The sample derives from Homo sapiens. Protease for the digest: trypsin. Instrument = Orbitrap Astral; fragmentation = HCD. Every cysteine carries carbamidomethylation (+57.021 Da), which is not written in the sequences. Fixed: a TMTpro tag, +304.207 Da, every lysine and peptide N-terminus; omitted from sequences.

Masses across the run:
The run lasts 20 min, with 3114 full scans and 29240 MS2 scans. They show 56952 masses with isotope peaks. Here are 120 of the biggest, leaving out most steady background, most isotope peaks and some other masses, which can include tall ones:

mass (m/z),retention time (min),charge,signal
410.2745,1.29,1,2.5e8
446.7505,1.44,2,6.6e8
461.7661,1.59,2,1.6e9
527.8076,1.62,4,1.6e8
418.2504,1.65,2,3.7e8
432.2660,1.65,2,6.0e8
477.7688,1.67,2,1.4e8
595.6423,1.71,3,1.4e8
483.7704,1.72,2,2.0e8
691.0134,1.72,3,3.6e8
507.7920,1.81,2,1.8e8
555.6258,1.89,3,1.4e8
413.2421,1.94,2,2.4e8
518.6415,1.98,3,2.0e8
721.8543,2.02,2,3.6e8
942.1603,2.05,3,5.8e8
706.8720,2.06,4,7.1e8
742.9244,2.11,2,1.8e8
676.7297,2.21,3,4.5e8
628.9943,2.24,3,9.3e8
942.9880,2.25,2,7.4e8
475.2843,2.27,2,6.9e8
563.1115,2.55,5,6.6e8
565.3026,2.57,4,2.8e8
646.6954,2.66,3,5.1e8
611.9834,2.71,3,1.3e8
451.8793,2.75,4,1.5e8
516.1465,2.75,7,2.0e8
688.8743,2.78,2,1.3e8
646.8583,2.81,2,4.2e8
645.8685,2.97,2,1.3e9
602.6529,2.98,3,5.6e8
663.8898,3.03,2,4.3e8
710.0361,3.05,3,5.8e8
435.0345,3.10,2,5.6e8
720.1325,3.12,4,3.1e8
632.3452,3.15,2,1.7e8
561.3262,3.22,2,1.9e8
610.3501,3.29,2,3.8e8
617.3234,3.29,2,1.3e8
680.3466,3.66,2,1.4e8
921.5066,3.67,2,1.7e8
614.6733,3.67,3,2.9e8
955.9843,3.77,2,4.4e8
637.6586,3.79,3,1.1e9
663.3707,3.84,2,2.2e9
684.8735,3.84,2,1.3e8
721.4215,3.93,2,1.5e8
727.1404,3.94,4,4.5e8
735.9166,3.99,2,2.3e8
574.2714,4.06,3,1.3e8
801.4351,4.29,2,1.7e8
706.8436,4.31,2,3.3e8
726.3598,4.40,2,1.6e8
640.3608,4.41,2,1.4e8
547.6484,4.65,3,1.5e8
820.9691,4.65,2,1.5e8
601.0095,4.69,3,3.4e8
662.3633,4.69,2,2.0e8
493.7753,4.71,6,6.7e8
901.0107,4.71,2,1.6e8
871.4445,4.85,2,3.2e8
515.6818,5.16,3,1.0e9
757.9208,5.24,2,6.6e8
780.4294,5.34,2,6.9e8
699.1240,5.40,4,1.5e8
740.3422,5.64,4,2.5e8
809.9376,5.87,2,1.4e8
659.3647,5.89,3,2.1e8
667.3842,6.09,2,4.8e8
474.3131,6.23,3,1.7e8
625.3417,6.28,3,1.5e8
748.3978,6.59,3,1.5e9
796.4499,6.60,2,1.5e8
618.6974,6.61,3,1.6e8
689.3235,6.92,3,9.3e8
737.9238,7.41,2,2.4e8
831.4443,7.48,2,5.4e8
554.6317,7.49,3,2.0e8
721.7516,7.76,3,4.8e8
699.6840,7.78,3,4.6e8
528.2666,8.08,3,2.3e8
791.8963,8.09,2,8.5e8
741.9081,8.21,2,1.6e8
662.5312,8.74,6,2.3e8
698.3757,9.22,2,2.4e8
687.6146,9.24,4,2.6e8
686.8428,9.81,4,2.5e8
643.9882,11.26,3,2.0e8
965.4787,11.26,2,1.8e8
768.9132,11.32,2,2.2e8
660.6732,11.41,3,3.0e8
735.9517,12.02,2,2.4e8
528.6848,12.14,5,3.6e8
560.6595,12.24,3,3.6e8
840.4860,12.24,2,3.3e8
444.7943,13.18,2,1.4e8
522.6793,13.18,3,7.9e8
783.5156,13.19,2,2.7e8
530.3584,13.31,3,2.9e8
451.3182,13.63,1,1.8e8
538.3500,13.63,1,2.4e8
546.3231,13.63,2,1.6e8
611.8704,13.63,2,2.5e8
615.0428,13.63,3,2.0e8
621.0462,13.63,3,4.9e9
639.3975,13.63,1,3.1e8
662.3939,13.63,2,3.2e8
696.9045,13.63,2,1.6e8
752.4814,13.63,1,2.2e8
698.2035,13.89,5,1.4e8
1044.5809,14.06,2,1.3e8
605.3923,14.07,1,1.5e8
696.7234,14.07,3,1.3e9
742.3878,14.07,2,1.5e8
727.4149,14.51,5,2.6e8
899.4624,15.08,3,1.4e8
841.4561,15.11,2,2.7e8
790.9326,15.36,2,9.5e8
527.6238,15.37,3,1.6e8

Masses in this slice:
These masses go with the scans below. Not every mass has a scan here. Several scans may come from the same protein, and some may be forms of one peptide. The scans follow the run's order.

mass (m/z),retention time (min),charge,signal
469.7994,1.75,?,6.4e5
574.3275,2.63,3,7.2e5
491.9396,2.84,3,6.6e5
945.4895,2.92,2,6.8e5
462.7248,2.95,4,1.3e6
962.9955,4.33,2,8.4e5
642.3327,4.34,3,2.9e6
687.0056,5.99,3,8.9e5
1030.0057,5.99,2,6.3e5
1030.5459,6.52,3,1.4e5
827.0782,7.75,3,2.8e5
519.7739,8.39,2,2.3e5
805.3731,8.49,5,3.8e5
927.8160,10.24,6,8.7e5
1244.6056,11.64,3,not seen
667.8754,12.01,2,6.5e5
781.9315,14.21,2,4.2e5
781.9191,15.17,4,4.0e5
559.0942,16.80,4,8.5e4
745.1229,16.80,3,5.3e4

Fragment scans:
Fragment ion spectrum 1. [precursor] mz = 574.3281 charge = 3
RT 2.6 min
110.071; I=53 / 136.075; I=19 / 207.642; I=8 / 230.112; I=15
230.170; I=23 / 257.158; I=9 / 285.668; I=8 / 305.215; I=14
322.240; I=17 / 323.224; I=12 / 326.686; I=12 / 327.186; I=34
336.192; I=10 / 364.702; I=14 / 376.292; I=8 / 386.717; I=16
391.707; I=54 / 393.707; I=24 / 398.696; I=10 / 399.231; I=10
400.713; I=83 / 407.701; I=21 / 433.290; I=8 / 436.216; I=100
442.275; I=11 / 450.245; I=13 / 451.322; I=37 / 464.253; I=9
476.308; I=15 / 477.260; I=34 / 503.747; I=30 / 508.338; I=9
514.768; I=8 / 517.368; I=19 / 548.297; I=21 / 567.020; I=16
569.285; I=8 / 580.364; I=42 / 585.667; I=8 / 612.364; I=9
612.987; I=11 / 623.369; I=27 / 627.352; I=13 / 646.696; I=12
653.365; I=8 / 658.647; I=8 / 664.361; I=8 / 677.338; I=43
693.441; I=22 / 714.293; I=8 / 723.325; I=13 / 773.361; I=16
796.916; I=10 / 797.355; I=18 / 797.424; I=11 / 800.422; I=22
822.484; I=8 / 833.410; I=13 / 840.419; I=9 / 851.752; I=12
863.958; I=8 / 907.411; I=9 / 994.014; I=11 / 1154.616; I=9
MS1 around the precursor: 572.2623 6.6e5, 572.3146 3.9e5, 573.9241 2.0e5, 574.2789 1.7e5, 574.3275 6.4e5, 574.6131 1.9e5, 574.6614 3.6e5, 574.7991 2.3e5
Match: HAGTEVELEK
Est. probability: 0.99
Ion assignments: 400.713 (b5++) | 391.707 (b5-H2O++) | 110.071 (H immonium) | 580.364 (y2+) | 451.322 (y1+) | 327.186 (b4-H2O++) | 800.422 (b5+) | 693.441 (y3+) | 230.112 (int. AGT) | 305.215 (cleaved tag) | 450.245 (b6++) | 442.275 (b1+) | 336.192 (b4++) | 257.158 (b2++) | 285.668 (b3++) | 822.484 (y4+) | 514.768 (b7++) | 653.365 (b4-H2O+)

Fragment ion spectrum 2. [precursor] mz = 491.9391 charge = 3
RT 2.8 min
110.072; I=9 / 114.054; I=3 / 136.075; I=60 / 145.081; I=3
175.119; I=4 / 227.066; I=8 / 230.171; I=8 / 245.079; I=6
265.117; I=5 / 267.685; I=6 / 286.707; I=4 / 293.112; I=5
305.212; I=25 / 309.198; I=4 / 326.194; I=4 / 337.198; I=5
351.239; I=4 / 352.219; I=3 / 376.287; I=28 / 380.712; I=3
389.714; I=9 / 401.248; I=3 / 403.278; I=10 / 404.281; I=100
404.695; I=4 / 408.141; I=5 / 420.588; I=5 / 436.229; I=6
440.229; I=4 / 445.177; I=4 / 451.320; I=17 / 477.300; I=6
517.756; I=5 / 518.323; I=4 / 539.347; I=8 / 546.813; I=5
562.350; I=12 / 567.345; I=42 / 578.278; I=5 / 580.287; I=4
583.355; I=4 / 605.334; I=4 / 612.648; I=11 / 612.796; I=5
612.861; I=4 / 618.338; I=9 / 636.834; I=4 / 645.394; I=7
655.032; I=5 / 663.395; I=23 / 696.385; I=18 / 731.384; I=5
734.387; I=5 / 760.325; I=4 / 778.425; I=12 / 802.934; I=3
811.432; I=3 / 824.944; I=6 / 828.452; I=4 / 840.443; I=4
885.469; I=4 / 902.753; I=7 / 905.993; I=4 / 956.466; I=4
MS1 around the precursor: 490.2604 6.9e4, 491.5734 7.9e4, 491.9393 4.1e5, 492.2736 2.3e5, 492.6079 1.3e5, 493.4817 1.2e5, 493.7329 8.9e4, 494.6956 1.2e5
Match: VYEDET[-18.0106]K
Est. probability: 0.65
Other candidates: VYEDE[-18.0106]TK (0.25)
Too few site-determining ions to place the modification firmly.
Ion assignments under the best match: 404.281 (b1+) | 136.075 (Y immonium) | 567.345 (b2+) | 376.287 (a1+) | 305.212 (cleaved tag) | 663.395 (y3+) | 696.385 (b3+) | 451.320 (y1+) | 778.425 (y4+) | 389.714 (y4++) | 227.066 (int. ED-H2O) | 539.347 (a2+) | 645.394 (y3-H2O+) | 267.685 (y2++) | 245.079 (int. ED) | 293.112 (int. YE) | 408.141 (int. YED) | 265.117 (int. YE-CO) | 380.712 (y4-H2O++)

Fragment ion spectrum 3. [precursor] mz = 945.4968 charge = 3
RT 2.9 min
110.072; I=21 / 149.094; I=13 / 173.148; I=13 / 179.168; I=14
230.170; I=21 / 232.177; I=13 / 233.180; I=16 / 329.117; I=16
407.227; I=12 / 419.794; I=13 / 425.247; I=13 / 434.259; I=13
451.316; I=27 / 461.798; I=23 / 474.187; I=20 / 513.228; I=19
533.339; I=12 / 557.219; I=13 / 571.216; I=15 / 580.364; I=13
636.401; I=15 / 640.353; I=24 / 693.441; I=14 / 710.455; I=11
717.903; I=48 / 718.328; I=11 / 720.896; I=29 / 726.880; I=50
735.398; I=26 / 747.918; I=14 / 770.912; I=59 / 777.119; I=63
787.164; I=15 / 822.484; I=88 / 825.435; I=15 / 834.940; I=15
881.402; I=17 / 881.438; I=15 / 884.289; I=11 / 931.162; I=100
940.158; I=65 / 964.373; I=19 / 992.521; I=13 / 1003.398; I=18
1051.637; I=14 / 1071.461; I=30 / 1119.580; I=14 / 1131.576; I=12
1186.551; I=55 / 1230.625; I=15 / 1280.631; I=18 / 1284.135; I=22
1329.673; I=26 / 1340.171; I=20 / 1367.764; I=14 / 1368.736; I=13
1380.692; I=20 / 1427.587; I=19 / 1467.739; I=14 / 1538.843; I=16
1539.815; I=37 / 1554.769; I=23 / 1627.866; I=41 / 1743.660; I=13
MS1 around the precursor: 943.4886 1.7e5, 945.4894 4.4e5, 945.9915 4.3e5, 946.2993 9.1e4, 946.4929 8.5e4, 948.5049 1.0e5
Match: KQGEDNSTAQDTEELEK
Est. probability: 0.99
Ion assignments: 822.484 (y4+) | 1539.815 (b9+) | 451.316 (y1+) | 1554.769 (y11+) | 461.798 (b3++) | 825.435 (b10-H2O++) | 693.441 (y3+) | 1051.637 (b4+) | 1467.739 (y10+) | 580.364 (y2+)

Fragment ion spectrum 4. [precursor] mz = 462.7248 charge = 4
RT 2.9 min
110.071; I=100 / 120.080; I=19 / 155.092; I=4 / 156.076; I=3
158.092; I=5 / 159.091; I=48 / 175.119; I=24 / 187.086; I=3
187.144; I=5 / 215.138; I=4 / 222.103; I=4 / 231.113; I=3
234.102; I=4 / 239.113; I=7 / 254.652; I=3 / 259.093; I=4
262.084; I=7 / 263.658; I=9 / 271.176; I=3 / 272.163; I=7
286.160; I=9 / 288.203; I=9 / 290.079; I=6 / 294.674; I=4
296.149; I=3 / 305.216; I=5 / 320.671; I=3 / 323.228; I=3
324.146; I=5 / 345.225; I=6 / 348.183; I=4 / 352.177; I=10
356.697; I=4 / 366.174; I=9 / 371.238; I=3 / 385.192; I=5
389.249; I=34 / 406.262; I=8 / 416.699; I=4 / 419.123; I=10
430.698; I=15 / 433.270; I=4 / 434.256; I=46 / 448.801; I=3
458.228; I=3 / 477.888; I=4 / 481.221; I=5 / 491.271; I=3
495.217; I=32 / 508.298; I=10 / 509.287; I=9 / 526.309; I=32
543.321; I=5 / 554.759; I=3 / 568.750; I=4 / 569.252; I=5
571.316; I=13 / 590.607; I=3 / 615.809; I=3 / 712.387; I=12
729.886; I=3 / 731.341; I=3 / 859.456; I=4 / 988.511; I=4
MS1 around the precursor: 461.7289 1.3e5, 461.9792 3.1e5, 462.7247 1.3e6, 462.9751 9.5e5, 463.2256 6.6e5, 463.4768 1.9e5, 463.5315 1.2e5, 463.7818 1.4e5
Match: EHCEEFWHTIR
Est. probability: 0.99
Ion assignments: 110.071 (H immonium) | 159.091 (W immonium) | 434.256 (b1+) | 389.249 (y3+) | 495.217 (b5++) | 526.309 (y4+) | 175.119 (y1+) | 120.080 (F immonium) | 430.698 (b4++) | 571.316 (b2+) | 712.387 (y5+) | 508.298 (y4-H2O+) | 419.123 (int. CEE) | 286.160 (b2++) | 288.203 (y2+) | 263.658 (y4++) | 366.174 (b3++) | 509.287 (y4-NH3+) | 406.262 (a1+) | 262.084 (int. CE-CO) | 239.113 (int. HT) | 290.079 (int. CE) | 158.092 (y1-NH3+) | 543.321 (a2+) | 187.144 (int. TI-CO) | 305.216 (cleaved tag) | 324.146 (int. WH) | 569.252 (b6++ 13C) | 259.093 (int. EE) | 568.750 (b6++) | 348.183 (y5-NH3++) | 859.456 (y6+) | 356.697 (y5++) | 215.138 (int. TI) | 296.149 (int. WH-CO) | 731.341 (b3+) | 458.228 (prec-H2O++++) | 254.652 (y4-H2O++) | 371.238 (y3-H2O+) | 271.176 (y2-NH3+)

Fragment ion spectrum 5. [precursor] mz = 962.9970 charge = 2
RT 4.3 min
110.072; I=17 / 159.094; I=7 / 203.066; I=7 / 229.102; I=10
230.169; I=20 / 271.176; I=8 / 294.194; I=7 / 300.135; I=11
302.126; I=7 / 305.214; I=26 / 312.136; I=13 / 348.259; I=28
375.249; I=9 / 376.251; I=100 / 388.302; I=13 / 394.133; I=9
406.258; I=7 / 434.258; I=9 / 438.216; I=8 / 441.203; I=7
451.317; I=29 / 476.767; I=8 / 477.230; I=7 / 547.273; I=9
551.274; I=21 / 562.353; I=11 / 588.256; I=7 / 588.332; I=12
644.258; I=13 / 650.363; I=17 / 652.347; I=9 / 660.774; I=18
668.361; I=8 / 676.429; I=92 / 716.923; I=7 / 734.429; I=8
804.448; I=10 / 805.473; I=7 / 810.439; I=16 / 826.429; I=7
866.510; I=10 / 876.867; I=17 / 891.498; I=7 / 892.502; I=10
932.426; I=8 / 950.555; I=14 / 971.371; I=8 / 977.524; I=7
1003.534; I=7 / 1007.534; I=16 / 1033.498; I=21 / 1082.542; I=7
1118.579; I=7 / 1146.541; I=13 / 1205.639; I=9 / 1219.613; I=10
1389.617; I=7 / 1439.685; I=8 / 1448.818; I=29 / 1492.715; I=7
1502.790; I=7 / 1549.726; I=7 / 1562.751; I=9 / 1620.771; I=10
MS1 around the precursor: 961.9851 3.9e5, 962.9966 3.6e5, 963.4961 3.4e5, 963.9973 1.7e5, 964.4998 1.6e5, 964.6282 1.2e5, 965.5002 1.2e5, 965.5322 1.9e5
Match: APDGSWDSEPQK
Est. probability: 0.99
Ion assignments: 376.251 (b1+) | 676.429 (y3+) | 451.317 (y1+) | 348.259 (a1+) | 305.214 (cleaved tag) | 1033.498 (b7+) | 1007.534 (y6+) | 588.332 (b3+) | 562.353 (y2-NH3+) | 892.502 (y5+) | 805.473 (y4+) | 159.094 (W immonium) | 1549.726 (y11+)

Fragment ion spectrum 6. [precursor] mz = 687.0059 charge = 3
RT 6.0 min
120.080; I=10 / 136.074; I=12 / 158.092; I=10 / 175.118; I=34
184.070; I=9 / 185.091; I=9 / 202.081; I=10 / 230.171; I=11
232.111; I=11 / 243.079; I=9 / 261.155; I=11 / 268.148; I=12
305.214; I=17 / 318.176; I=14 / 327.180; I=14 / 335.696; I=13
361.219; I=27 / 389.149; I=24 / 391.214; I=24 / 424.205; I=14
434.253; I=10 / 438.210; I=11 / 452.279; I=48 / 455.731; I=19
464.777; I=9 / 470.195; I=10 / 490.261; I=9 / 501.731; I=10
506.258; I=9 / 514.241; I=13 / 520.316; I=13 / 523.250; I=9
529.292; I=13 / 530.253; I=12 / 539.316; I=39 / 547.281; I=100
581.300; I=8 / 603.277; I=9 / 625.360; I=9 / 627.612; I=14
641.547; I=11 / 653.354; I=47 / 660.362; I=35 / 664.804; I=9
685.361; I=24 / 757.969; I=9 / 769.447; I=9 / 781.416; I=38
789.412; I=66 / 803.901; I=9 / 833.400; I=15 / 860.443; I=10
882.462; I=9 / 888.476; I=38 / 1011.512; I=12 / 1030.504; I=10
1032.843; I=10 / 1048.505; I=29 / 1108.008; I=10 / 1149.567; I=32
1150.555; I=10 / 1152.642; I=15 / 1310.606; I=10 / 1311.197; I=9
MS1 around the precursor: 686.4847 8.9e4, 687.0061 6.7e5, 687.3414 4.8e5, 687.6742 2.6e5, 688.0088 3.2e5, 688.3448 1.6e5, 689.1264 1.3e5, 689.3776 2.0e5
Match: FSNQETCVEIGESVR
Est. probability: 0.99
Ion assignments: 547.281 (y5+) | 789.412 (y7+) | 452.279 (b1+) | 653.354 (b3+) | 539.316 (b2+) | 781.416 (b4+) | 888.476 (y8+) | 660.362 (y6+) | 175.118 (y1+) | 1149.567 (y10+) | 1048.505 (y9+) | 361.219 (y3+) | 389.149 (int. CVE) | 305.214 (cleaved tag) | 530.253 (y5-NH3+) | 1011.512 (b6+) | 120.080 (F immonium) | 1030.504 (y9-H2O+) | 158.092 (y1-NH3+) | 202.081 (int. SN) | 625.360 (a3+) | 184.070 (int. SN-H2O) | 490.261 (y4+)

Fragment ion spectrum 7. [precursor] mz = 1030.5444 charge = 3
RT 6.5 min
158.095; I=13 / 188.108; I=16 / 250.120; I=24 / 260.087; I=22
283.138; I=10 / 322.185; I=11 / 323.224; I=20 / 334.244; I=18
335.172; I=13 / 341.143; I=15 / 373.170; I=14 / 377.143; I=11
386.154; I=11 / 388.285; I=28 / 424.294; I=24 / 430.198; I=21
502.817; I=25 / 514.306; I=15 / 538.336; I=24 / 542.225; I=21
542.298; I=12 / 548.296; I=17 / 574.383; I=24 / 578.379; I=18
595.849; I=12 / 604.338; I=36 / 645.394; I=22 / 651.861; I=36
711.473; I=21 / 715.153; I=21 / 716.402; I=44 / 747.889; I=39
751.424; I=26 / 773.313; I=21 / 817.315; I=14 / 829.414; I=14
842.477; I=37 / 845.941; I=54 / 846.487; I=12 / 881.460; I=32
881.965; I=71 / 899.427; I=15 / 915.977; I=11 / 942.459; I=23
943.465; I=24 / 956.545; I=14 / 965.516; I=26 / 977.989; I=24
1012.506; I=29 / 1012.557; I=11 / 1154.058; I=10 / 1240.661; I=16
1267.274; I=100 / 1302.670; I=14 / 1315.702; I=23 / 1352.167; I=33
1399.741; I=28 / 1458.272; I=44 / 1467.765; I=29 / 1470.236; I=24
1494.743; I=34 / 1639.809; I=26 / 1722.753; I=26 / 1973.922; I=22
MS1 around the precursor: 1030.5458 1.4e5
Match: KHEADELSGDASVEDDAFIK picked at isotope +1
Est. probability: 0.60
Ion assignments: 881.965 (b11++ 13C) | 845.941 (b10++) | 716.402 (b7++) | 881.460 (b11++) | 1639.809 (y13-H2O+) | 711.473 (y3+) | 1240.661 (y8+) | 829.414 (y13++) | 1012.557 (y6+) | 915.977 (b12-H2O++) | 1154.058 (b16++)

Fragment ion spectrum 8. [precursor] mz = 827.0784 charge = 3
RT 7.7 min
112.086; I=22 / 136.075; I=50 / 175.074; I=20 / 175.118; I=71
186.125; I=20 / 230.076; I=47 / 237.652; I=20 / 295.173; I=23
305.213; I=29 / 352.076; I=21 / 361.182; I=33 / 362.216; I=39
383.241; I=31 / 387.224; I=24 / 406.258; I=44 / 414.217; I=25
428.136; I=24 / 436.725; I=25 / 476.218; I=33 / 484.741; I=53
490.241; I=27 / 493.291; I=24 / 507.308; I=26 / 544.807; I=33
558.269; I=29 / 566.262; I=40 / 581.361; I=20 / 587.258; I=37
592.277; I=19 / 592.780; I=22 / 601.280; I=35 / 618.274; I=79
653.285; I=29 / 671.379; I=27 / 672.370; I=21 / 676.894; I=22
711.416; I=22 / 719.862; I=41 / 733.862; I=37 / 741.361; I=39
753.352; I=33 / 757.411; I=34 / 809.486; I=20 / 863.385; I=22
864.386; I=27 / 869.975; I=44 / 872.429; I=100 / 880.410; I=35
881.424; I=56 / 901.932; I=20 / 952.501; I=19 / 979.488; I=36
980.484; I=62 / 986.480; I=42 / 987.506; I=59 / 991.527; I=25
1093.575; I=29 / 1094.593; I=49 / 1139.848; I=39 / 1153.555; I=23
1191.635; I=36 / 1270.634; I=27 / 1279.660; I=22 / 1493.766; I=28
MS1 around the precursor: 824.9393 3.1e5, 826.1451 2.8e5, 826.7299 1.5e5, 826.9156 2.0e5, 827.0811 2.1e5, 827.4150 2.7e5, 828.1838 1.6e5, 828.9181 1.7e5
Match: TTYSDNQSSVLVQVYEGER
Est. probability: 0.99
Ion assignments: 872.429 (b5+) | 175.118 (y1+) | 136.075 (Y immonium) | 406.258 (b1+) | 986.480 (b6+) | 979.488 (y8+) | 1191.635 (y10+) | 880.410 (y7+) | 757.411 (b4+) | 361.182 (y3+) | 305.213 (cleaved tag) | 653.285 (y5+) | 1493.766 (y13+) | 490.241 (y8++) | 507.308 (b2+) | 387.224 (int. SSVL) | 112.086 (R-NH3 immonium) | 863.385 (y7-NH3+)

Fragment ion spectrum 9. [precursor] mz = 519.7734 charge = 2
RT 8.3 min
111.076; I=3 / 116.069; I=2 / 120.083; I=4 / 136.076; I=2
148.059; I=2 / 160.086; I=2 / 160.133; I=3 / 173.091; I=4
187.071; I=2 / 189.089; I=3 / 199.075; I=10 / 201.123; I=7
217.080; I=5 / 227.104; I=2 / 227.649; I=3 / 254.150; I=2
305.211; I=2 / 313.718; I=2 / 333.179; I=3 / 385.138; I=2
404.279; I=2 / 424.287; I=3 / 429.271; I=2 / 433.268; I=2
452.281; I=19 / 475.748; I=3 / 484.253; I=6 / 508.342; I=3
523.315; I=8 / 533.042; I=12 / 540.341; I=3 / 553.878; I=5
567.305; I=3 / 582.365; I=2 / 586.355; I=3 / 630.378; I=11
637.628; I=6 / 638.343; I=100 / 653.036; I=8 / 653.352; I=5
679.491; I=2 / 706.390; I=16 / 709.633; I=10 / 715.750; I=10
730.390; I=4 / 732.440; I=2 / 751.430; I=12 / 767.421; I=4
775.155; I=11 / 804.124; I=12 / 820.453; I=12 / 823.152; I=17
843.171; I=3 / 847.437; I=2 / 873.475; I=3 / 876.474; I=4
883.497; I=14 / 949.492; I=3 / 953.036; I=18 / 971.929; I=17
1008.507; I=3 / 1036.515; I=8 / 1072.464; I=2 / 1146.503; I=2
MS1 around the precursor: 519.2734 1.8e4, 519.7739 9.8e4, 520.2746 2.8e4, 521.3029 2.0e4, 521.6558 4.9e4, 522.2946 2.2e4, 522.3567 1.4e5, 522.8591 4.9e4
Match: no confident match

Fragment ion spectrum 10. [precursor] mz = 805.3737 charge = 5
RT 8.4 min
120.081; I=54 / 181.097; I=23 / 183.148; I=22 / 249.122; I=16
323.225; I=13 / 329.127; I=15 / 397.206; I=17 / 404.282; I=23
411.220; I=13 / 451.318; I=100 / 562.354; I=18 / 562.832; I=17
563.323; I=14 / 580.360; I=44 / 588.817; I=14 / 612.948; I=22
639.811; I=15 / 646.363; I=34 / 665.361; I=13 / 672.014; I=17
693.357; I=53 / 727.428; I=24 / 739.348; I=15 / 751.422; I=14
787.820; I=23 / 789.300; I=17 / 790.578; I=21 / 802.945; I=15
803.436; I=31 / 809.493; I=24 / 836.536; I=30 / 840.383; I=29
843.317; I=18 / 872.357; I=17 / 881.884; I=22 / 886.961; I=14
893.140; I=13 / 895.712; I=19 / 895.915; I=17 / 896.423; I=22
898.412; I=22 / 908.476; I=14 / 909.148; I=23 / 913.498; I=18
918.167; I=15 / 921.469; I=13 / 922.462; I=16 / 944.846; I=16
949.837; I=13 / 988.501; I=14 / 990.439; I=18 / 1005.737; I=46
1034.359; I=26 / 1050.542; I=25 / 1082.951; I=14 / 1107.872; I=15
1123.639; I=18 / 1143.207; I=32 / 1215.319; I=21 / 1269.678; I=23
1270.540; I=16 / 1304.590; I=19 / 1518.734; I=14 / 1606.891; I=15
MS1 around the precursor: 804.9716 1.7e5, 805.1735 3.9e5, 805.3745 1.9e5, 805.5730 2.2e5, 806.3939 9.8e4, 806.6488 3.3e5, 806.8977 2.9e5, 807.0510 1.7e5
Match: VCELDENNTPM[+15.9949]CVCQDPTSCPAPIGEFEK picked at isotope +1
Est. probability: 0.45
Other candidates: VCELDENNTP[+15.9949]MCVCQDPTSCPAPIGEFEK picked at isotope +1 (0.20); VCELDENNTPMCVCQDP[+15.9949]TSCPAPIGEFEK picked at isotope +1 (0.20)
Too few site-determining ions to place the modification firmly.
Ion assignments under the best match: 451.318 (y1+) | 120.081 (F immonium) | 693.357 (b3+) | 580.360 (y2+) | 646.363 (y9++) | 727.428 (y3+) | 404.282 (b1+) | 562.354 (y2-H2O+) | 1123.639 (y7+) | 913.498 (y5+) | 397.206 (int. PIGE) | 329.127 (int. CPA) | 665.361 (a3+) | 921.469 (b5+)

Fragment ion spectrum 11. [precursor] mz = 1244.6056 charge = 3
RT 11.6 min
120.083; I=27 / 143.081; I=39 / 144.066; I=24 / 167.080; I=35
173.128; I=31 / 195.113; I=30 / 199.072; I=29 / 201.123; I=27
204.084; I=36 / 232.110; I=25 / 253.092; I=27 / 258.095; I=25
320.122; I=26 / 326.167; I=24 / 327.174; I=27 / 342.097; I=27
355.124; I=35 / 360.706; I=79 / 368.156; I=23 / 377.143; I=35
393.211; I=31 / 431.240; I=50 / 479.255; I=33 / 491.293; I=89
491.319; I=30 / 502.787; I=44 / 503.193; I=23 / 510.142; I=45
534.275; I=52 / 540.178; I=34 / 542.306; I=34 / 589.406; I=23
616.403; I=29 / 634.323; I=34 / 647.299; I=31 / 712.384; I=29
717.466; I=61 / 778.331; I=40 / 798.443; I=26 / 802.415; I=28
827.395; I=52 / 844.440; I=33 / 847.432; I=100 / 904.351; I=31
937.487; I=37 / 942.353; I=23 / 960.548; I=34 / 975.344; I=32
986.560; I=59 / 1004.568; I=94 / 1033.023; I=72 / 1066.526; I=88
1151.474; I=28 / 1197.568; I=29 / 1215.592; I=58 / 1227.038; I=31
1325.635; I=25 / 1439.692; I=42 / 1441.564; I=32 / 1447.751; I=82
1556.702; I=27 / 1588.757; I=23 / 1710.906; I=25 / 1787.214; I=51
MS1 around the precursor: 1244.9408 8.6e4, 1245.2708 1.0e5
Match: WLLEGTPSSASEGDEDLRRQ[+0.9840]MQDDEQK picked at isotope +2
Est. probability: 0.25
Other candidates: WLLEGTPSSASEGDEDLRRQMQ[+0.9840]DDEQK picked at isotope +2 (0.15); WLLEGTPSSASEGDEDLRRQMQDDEQ[+0.9840]K picked at isotope +2 (0.10); WLLEGTPSSASEGDEDLRRQMQDDEQK picked at isotope +3 (0.05)
A deamidated peptide is hard to tell from a heavier isotope of the unmodified one.
Ion assignments under the best match: 1004.568 (b6+) | 491.293 (b1+) | 1066.526 (y6+) | 717.466 (b3+) | 986.560 (b6-H2O+) | 1197.568 (y7+)

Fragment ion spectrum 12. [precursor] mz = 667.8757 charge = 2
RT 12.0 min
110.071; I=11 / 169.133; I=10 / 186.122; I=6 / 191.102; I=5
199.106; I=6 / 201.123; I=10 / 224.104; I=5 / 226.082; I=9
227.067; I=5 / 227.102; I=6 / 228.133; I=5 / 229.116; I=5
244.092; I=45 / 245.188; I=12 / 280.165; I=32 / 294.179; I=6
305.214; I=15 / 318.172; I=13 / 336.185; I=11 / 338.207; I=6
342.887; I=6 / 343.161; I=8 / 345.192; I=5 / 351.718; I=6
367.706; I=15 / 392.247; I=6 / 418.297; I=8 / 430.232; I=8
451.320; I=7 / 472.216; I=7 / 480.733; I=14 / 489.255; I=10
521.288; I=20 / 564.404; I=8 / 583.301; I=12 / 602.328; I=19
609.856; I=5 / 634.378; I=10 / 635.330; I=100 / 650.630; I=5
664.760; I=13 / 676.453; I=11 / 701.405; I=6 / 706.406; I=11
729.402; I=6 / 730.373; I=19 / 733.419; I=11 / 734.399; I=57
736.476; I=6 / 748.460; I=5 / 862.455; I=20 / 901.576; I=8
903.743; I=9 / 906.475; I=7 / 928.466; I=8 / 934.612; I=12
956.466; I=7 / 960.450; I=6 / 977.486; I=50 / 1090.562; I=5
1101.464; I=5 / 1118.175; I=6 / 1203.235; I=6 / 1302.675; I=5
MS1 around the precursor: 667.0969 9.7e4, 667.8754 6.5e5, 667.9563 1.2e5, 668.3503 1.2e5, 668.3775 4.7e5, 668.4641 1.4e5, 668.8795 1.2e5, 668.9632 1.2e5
Match: SENVQDLLL
Est. probability: 0.99
Ion assignments: 635.330 (b3+) | 734.399 (b4+) | 977.486 (b6+) | 862.455 (b5+) | 521.288 (b2+) | 305.214 (cleaved tag) | 245.188 (y2+) | 706.406 (a4+) | 343.161 (int. ENV) | 960.450 (b6-NH3+) | 392.247 (b1+) | 1090.562 (b7+)

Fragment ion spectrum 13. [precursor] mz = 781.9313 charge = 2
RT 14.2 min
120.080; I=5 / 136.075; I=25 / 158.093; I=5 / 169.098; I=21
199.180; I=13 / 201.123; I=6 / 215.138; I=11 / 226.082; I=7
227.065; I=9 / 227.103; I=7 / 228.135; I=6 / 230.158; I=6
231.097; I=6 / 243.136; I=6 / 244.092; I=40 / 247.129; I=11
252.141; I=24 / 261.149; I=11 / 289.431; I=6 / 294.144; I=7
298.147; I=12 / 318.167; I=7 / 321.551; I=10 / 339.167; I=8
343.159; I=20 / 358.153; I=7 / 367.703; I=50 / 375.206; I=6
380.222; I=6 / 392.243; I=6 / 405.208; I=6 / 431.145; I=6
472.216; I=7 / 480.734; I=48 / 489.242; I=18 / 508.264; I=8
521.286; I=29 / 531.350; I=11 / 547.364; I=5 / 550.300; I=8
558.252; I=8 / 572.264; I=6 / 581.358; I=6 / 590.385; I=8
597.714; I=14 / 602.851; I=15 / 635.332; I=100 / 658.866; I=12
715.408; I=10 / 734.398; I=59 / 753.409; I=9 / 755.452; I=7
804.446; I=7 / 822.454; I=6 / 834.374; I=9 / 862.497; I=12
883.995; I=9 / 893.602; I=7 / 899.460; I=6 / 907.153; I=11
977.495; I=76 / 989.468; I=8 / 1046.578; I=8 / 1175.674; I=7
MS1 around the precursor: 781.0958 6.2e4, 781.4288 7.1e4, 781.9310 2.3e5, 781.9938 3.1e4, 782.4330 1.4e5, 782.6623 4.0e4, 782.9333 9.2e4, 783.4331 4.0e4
Compared with scan 12, this peptide measures about 228.11 Da heavier. The peaks in common include scan 12's b1+, b2+, b3+, b4+ and b6+.
Match: SENVQDLLLLD
Est. probability: 0.99
Ion assignments: 635.332 (b3+) | 977.495 (b6+) | 734.398 (b4+) | 521.286 (b2+) | 343.159 (int. ENV) | 247.129 (y2+) | 392.243 (b1+)

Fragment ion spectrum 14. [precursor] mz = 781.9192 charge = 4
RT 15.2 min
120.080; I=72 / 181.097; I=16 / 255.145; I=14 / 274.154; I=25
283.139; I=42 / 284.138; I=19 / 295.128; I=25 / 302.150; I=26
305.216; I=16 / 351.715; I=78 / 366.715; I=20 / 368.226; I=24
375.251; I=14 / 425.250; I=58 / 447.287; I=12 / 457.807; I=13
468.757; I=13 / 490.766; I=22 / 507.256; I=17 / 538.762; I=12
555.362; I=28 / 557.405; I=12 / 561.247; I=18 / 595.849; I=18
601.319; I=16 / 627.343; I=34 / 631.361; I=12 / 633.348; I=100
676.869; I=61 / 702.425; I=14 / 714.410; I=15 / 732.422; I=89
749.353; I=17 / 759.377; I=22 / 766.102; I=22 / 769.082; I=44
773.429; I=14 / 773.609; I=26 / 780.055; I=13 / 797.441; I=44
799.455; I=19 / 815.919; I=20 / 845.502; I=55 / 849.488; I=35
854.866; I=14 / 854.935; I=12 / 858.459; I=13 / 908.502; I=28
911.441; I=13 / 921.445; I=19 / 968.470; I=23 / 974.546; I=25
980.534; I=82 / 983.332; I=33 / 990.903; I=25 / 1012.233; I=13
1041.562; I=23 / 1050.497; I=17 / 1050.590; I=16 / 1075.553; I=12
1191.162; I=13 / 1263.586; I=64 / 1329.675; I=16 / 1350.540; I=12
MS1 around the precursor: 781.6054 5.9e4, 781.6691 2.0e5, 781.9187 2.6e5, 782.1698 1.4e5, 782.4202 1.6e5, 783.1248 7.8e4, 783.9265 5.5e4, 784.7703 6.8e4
Match: AAGEVLEPANLLAEEKDEDLLFE picked at isotope +1
Est. probability: 0.90
Ion assignments: 633.348 (b4+) | 732.422 (b5+) | 120.080 (F immonium) | 845.502 (b6+) | 283.139 (int. PAN) | 295.128 (y2+) | 974.546 (b7+) | 305.216 (cleaved tag) | 714.410 (b5-H2O+) | 1075.553 (y16++) | 447.287 (b2+)

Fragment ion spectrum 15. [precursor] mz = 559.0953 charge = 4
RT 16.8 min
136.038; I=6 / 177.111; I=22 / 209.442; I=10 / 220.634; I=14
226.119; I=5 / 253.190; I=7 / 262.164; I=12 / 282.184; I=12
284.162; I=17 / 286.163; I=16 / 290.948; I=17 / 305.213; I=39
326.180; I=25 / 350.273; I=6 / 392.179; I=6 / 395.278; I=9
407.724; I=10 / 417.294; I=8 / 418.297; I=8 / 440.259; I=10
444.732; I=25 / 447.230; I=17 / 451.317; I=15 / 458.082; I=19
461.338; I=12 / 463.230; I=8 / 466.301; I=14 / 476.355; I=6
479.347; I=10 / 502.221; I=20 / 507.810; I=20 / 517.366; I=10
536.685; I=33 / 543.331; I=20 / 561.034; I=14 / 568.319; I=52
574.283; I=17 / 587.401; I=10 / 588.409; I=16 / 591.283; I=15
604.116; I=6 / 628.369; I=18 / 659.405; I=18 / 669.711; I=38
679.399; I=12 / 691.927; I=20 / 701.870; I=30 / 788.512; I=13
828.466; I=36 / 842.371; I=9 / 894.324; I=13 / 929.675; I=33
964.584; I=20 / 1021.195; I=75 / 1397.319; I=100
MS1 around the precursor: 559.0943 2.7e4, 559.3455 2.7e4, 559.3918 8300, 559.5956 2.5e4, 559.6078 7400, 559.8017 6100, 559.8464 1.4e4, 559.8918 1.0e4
Match: LVALSEPALALLGLGAPPAR
Est. probability: 0.90
Ion assignments: 568.319 (y6+) | 305.213 (cleaved tag) | 326.180 (y3-NH3+) | 964.584 (y10+) | 588.409 (b3+) | 220.634 (y4++) | 788.512 (b5+) | 440.259 (y4+) | 517.366 (b2+) | 418.297 (b1+)

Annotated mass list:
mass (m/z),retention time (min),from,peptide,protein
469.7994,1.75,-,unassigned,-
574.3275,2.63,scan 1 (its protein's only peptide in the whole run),HAGTEVELEK,RBBP6 (rests on one peptide)
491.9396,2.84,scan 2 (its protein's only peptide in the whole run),VYEDET[-18.0106]K (site uncertain),PALM (rests on one peptide)
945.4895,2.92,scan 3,KQGEDNSTAQDTEELEK,MTDH
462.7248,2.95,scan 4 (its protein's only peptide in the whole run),EHCEEFWHTIR,RWDD2A (rests on one peptide)
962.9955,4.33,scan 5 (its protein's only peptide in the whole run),APDGSWDSEPQK,ARHGEF10 (rests on one peptide)
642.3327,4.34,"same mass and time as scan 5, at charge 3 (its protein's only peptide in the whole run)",APDGSWDSEPQK,ARHGEF10 (rests on one peptide)
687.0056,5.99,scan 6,FSNQETCVEIGESVR,PRPS1
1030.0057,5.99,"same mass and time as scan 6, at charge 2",FSNQETCVEIGESVR,PRPS1
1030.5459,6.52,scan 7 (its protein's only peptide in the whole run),KHEADELSGDASVEDDAFIK picked at isotope +1 (uncertain),"SLTM, if the peptide is right (rests on one peptide)"
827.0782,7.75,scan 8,TTYSDNQSSVLVQVYEGER,HSPA2
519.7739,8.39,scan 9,unassigned,-
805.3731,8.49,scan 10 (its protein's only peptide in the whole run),VCELDENNTPM[+15.9949]CVCQDPTSCPAPIGEFEK picked at isotope +1 (only a guess),"SPARC, if the peptide is right (rests on one peptide)"
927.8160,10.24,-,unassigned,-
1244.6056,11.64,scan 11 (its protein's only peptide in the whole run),WLLEGTPSSASEGDEDLRRQ[+0.9840]MQDDEQK picked at isotope +2 (only a guess),"PALM, if the peptide is right (rests on one peptide)"
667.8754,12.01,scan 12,SENVQDLLL,HSPA2 (or a close relative)
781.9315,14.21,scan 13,SENVQDLLLLD,HSPA2 (or a close relative)
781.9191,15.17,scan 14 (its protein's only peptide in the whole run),AAGEVLEPANLLAEEKDEDLLFE picked at isotope +1,ATP6V1D (rests on one peptide)
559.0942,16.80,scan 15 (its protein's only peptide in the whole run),LVALSEPALALLGLGAPPAR,SELENOO (rests on one peptide)
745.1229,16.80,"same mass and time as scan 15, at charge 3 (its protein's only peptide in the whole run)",LVALSEPALALLGLGAPPAR,SELENOO (rests on one peptide)

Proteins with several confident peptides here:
- Scans 8, 12 and 13: 3 peptides of Heat shock-related 70 kDa protein 2 (HSPA2, P54652). These scans cover residues 388-398 and 432-450 of its 639 residues. 2 of the peptides could also come from a close relative.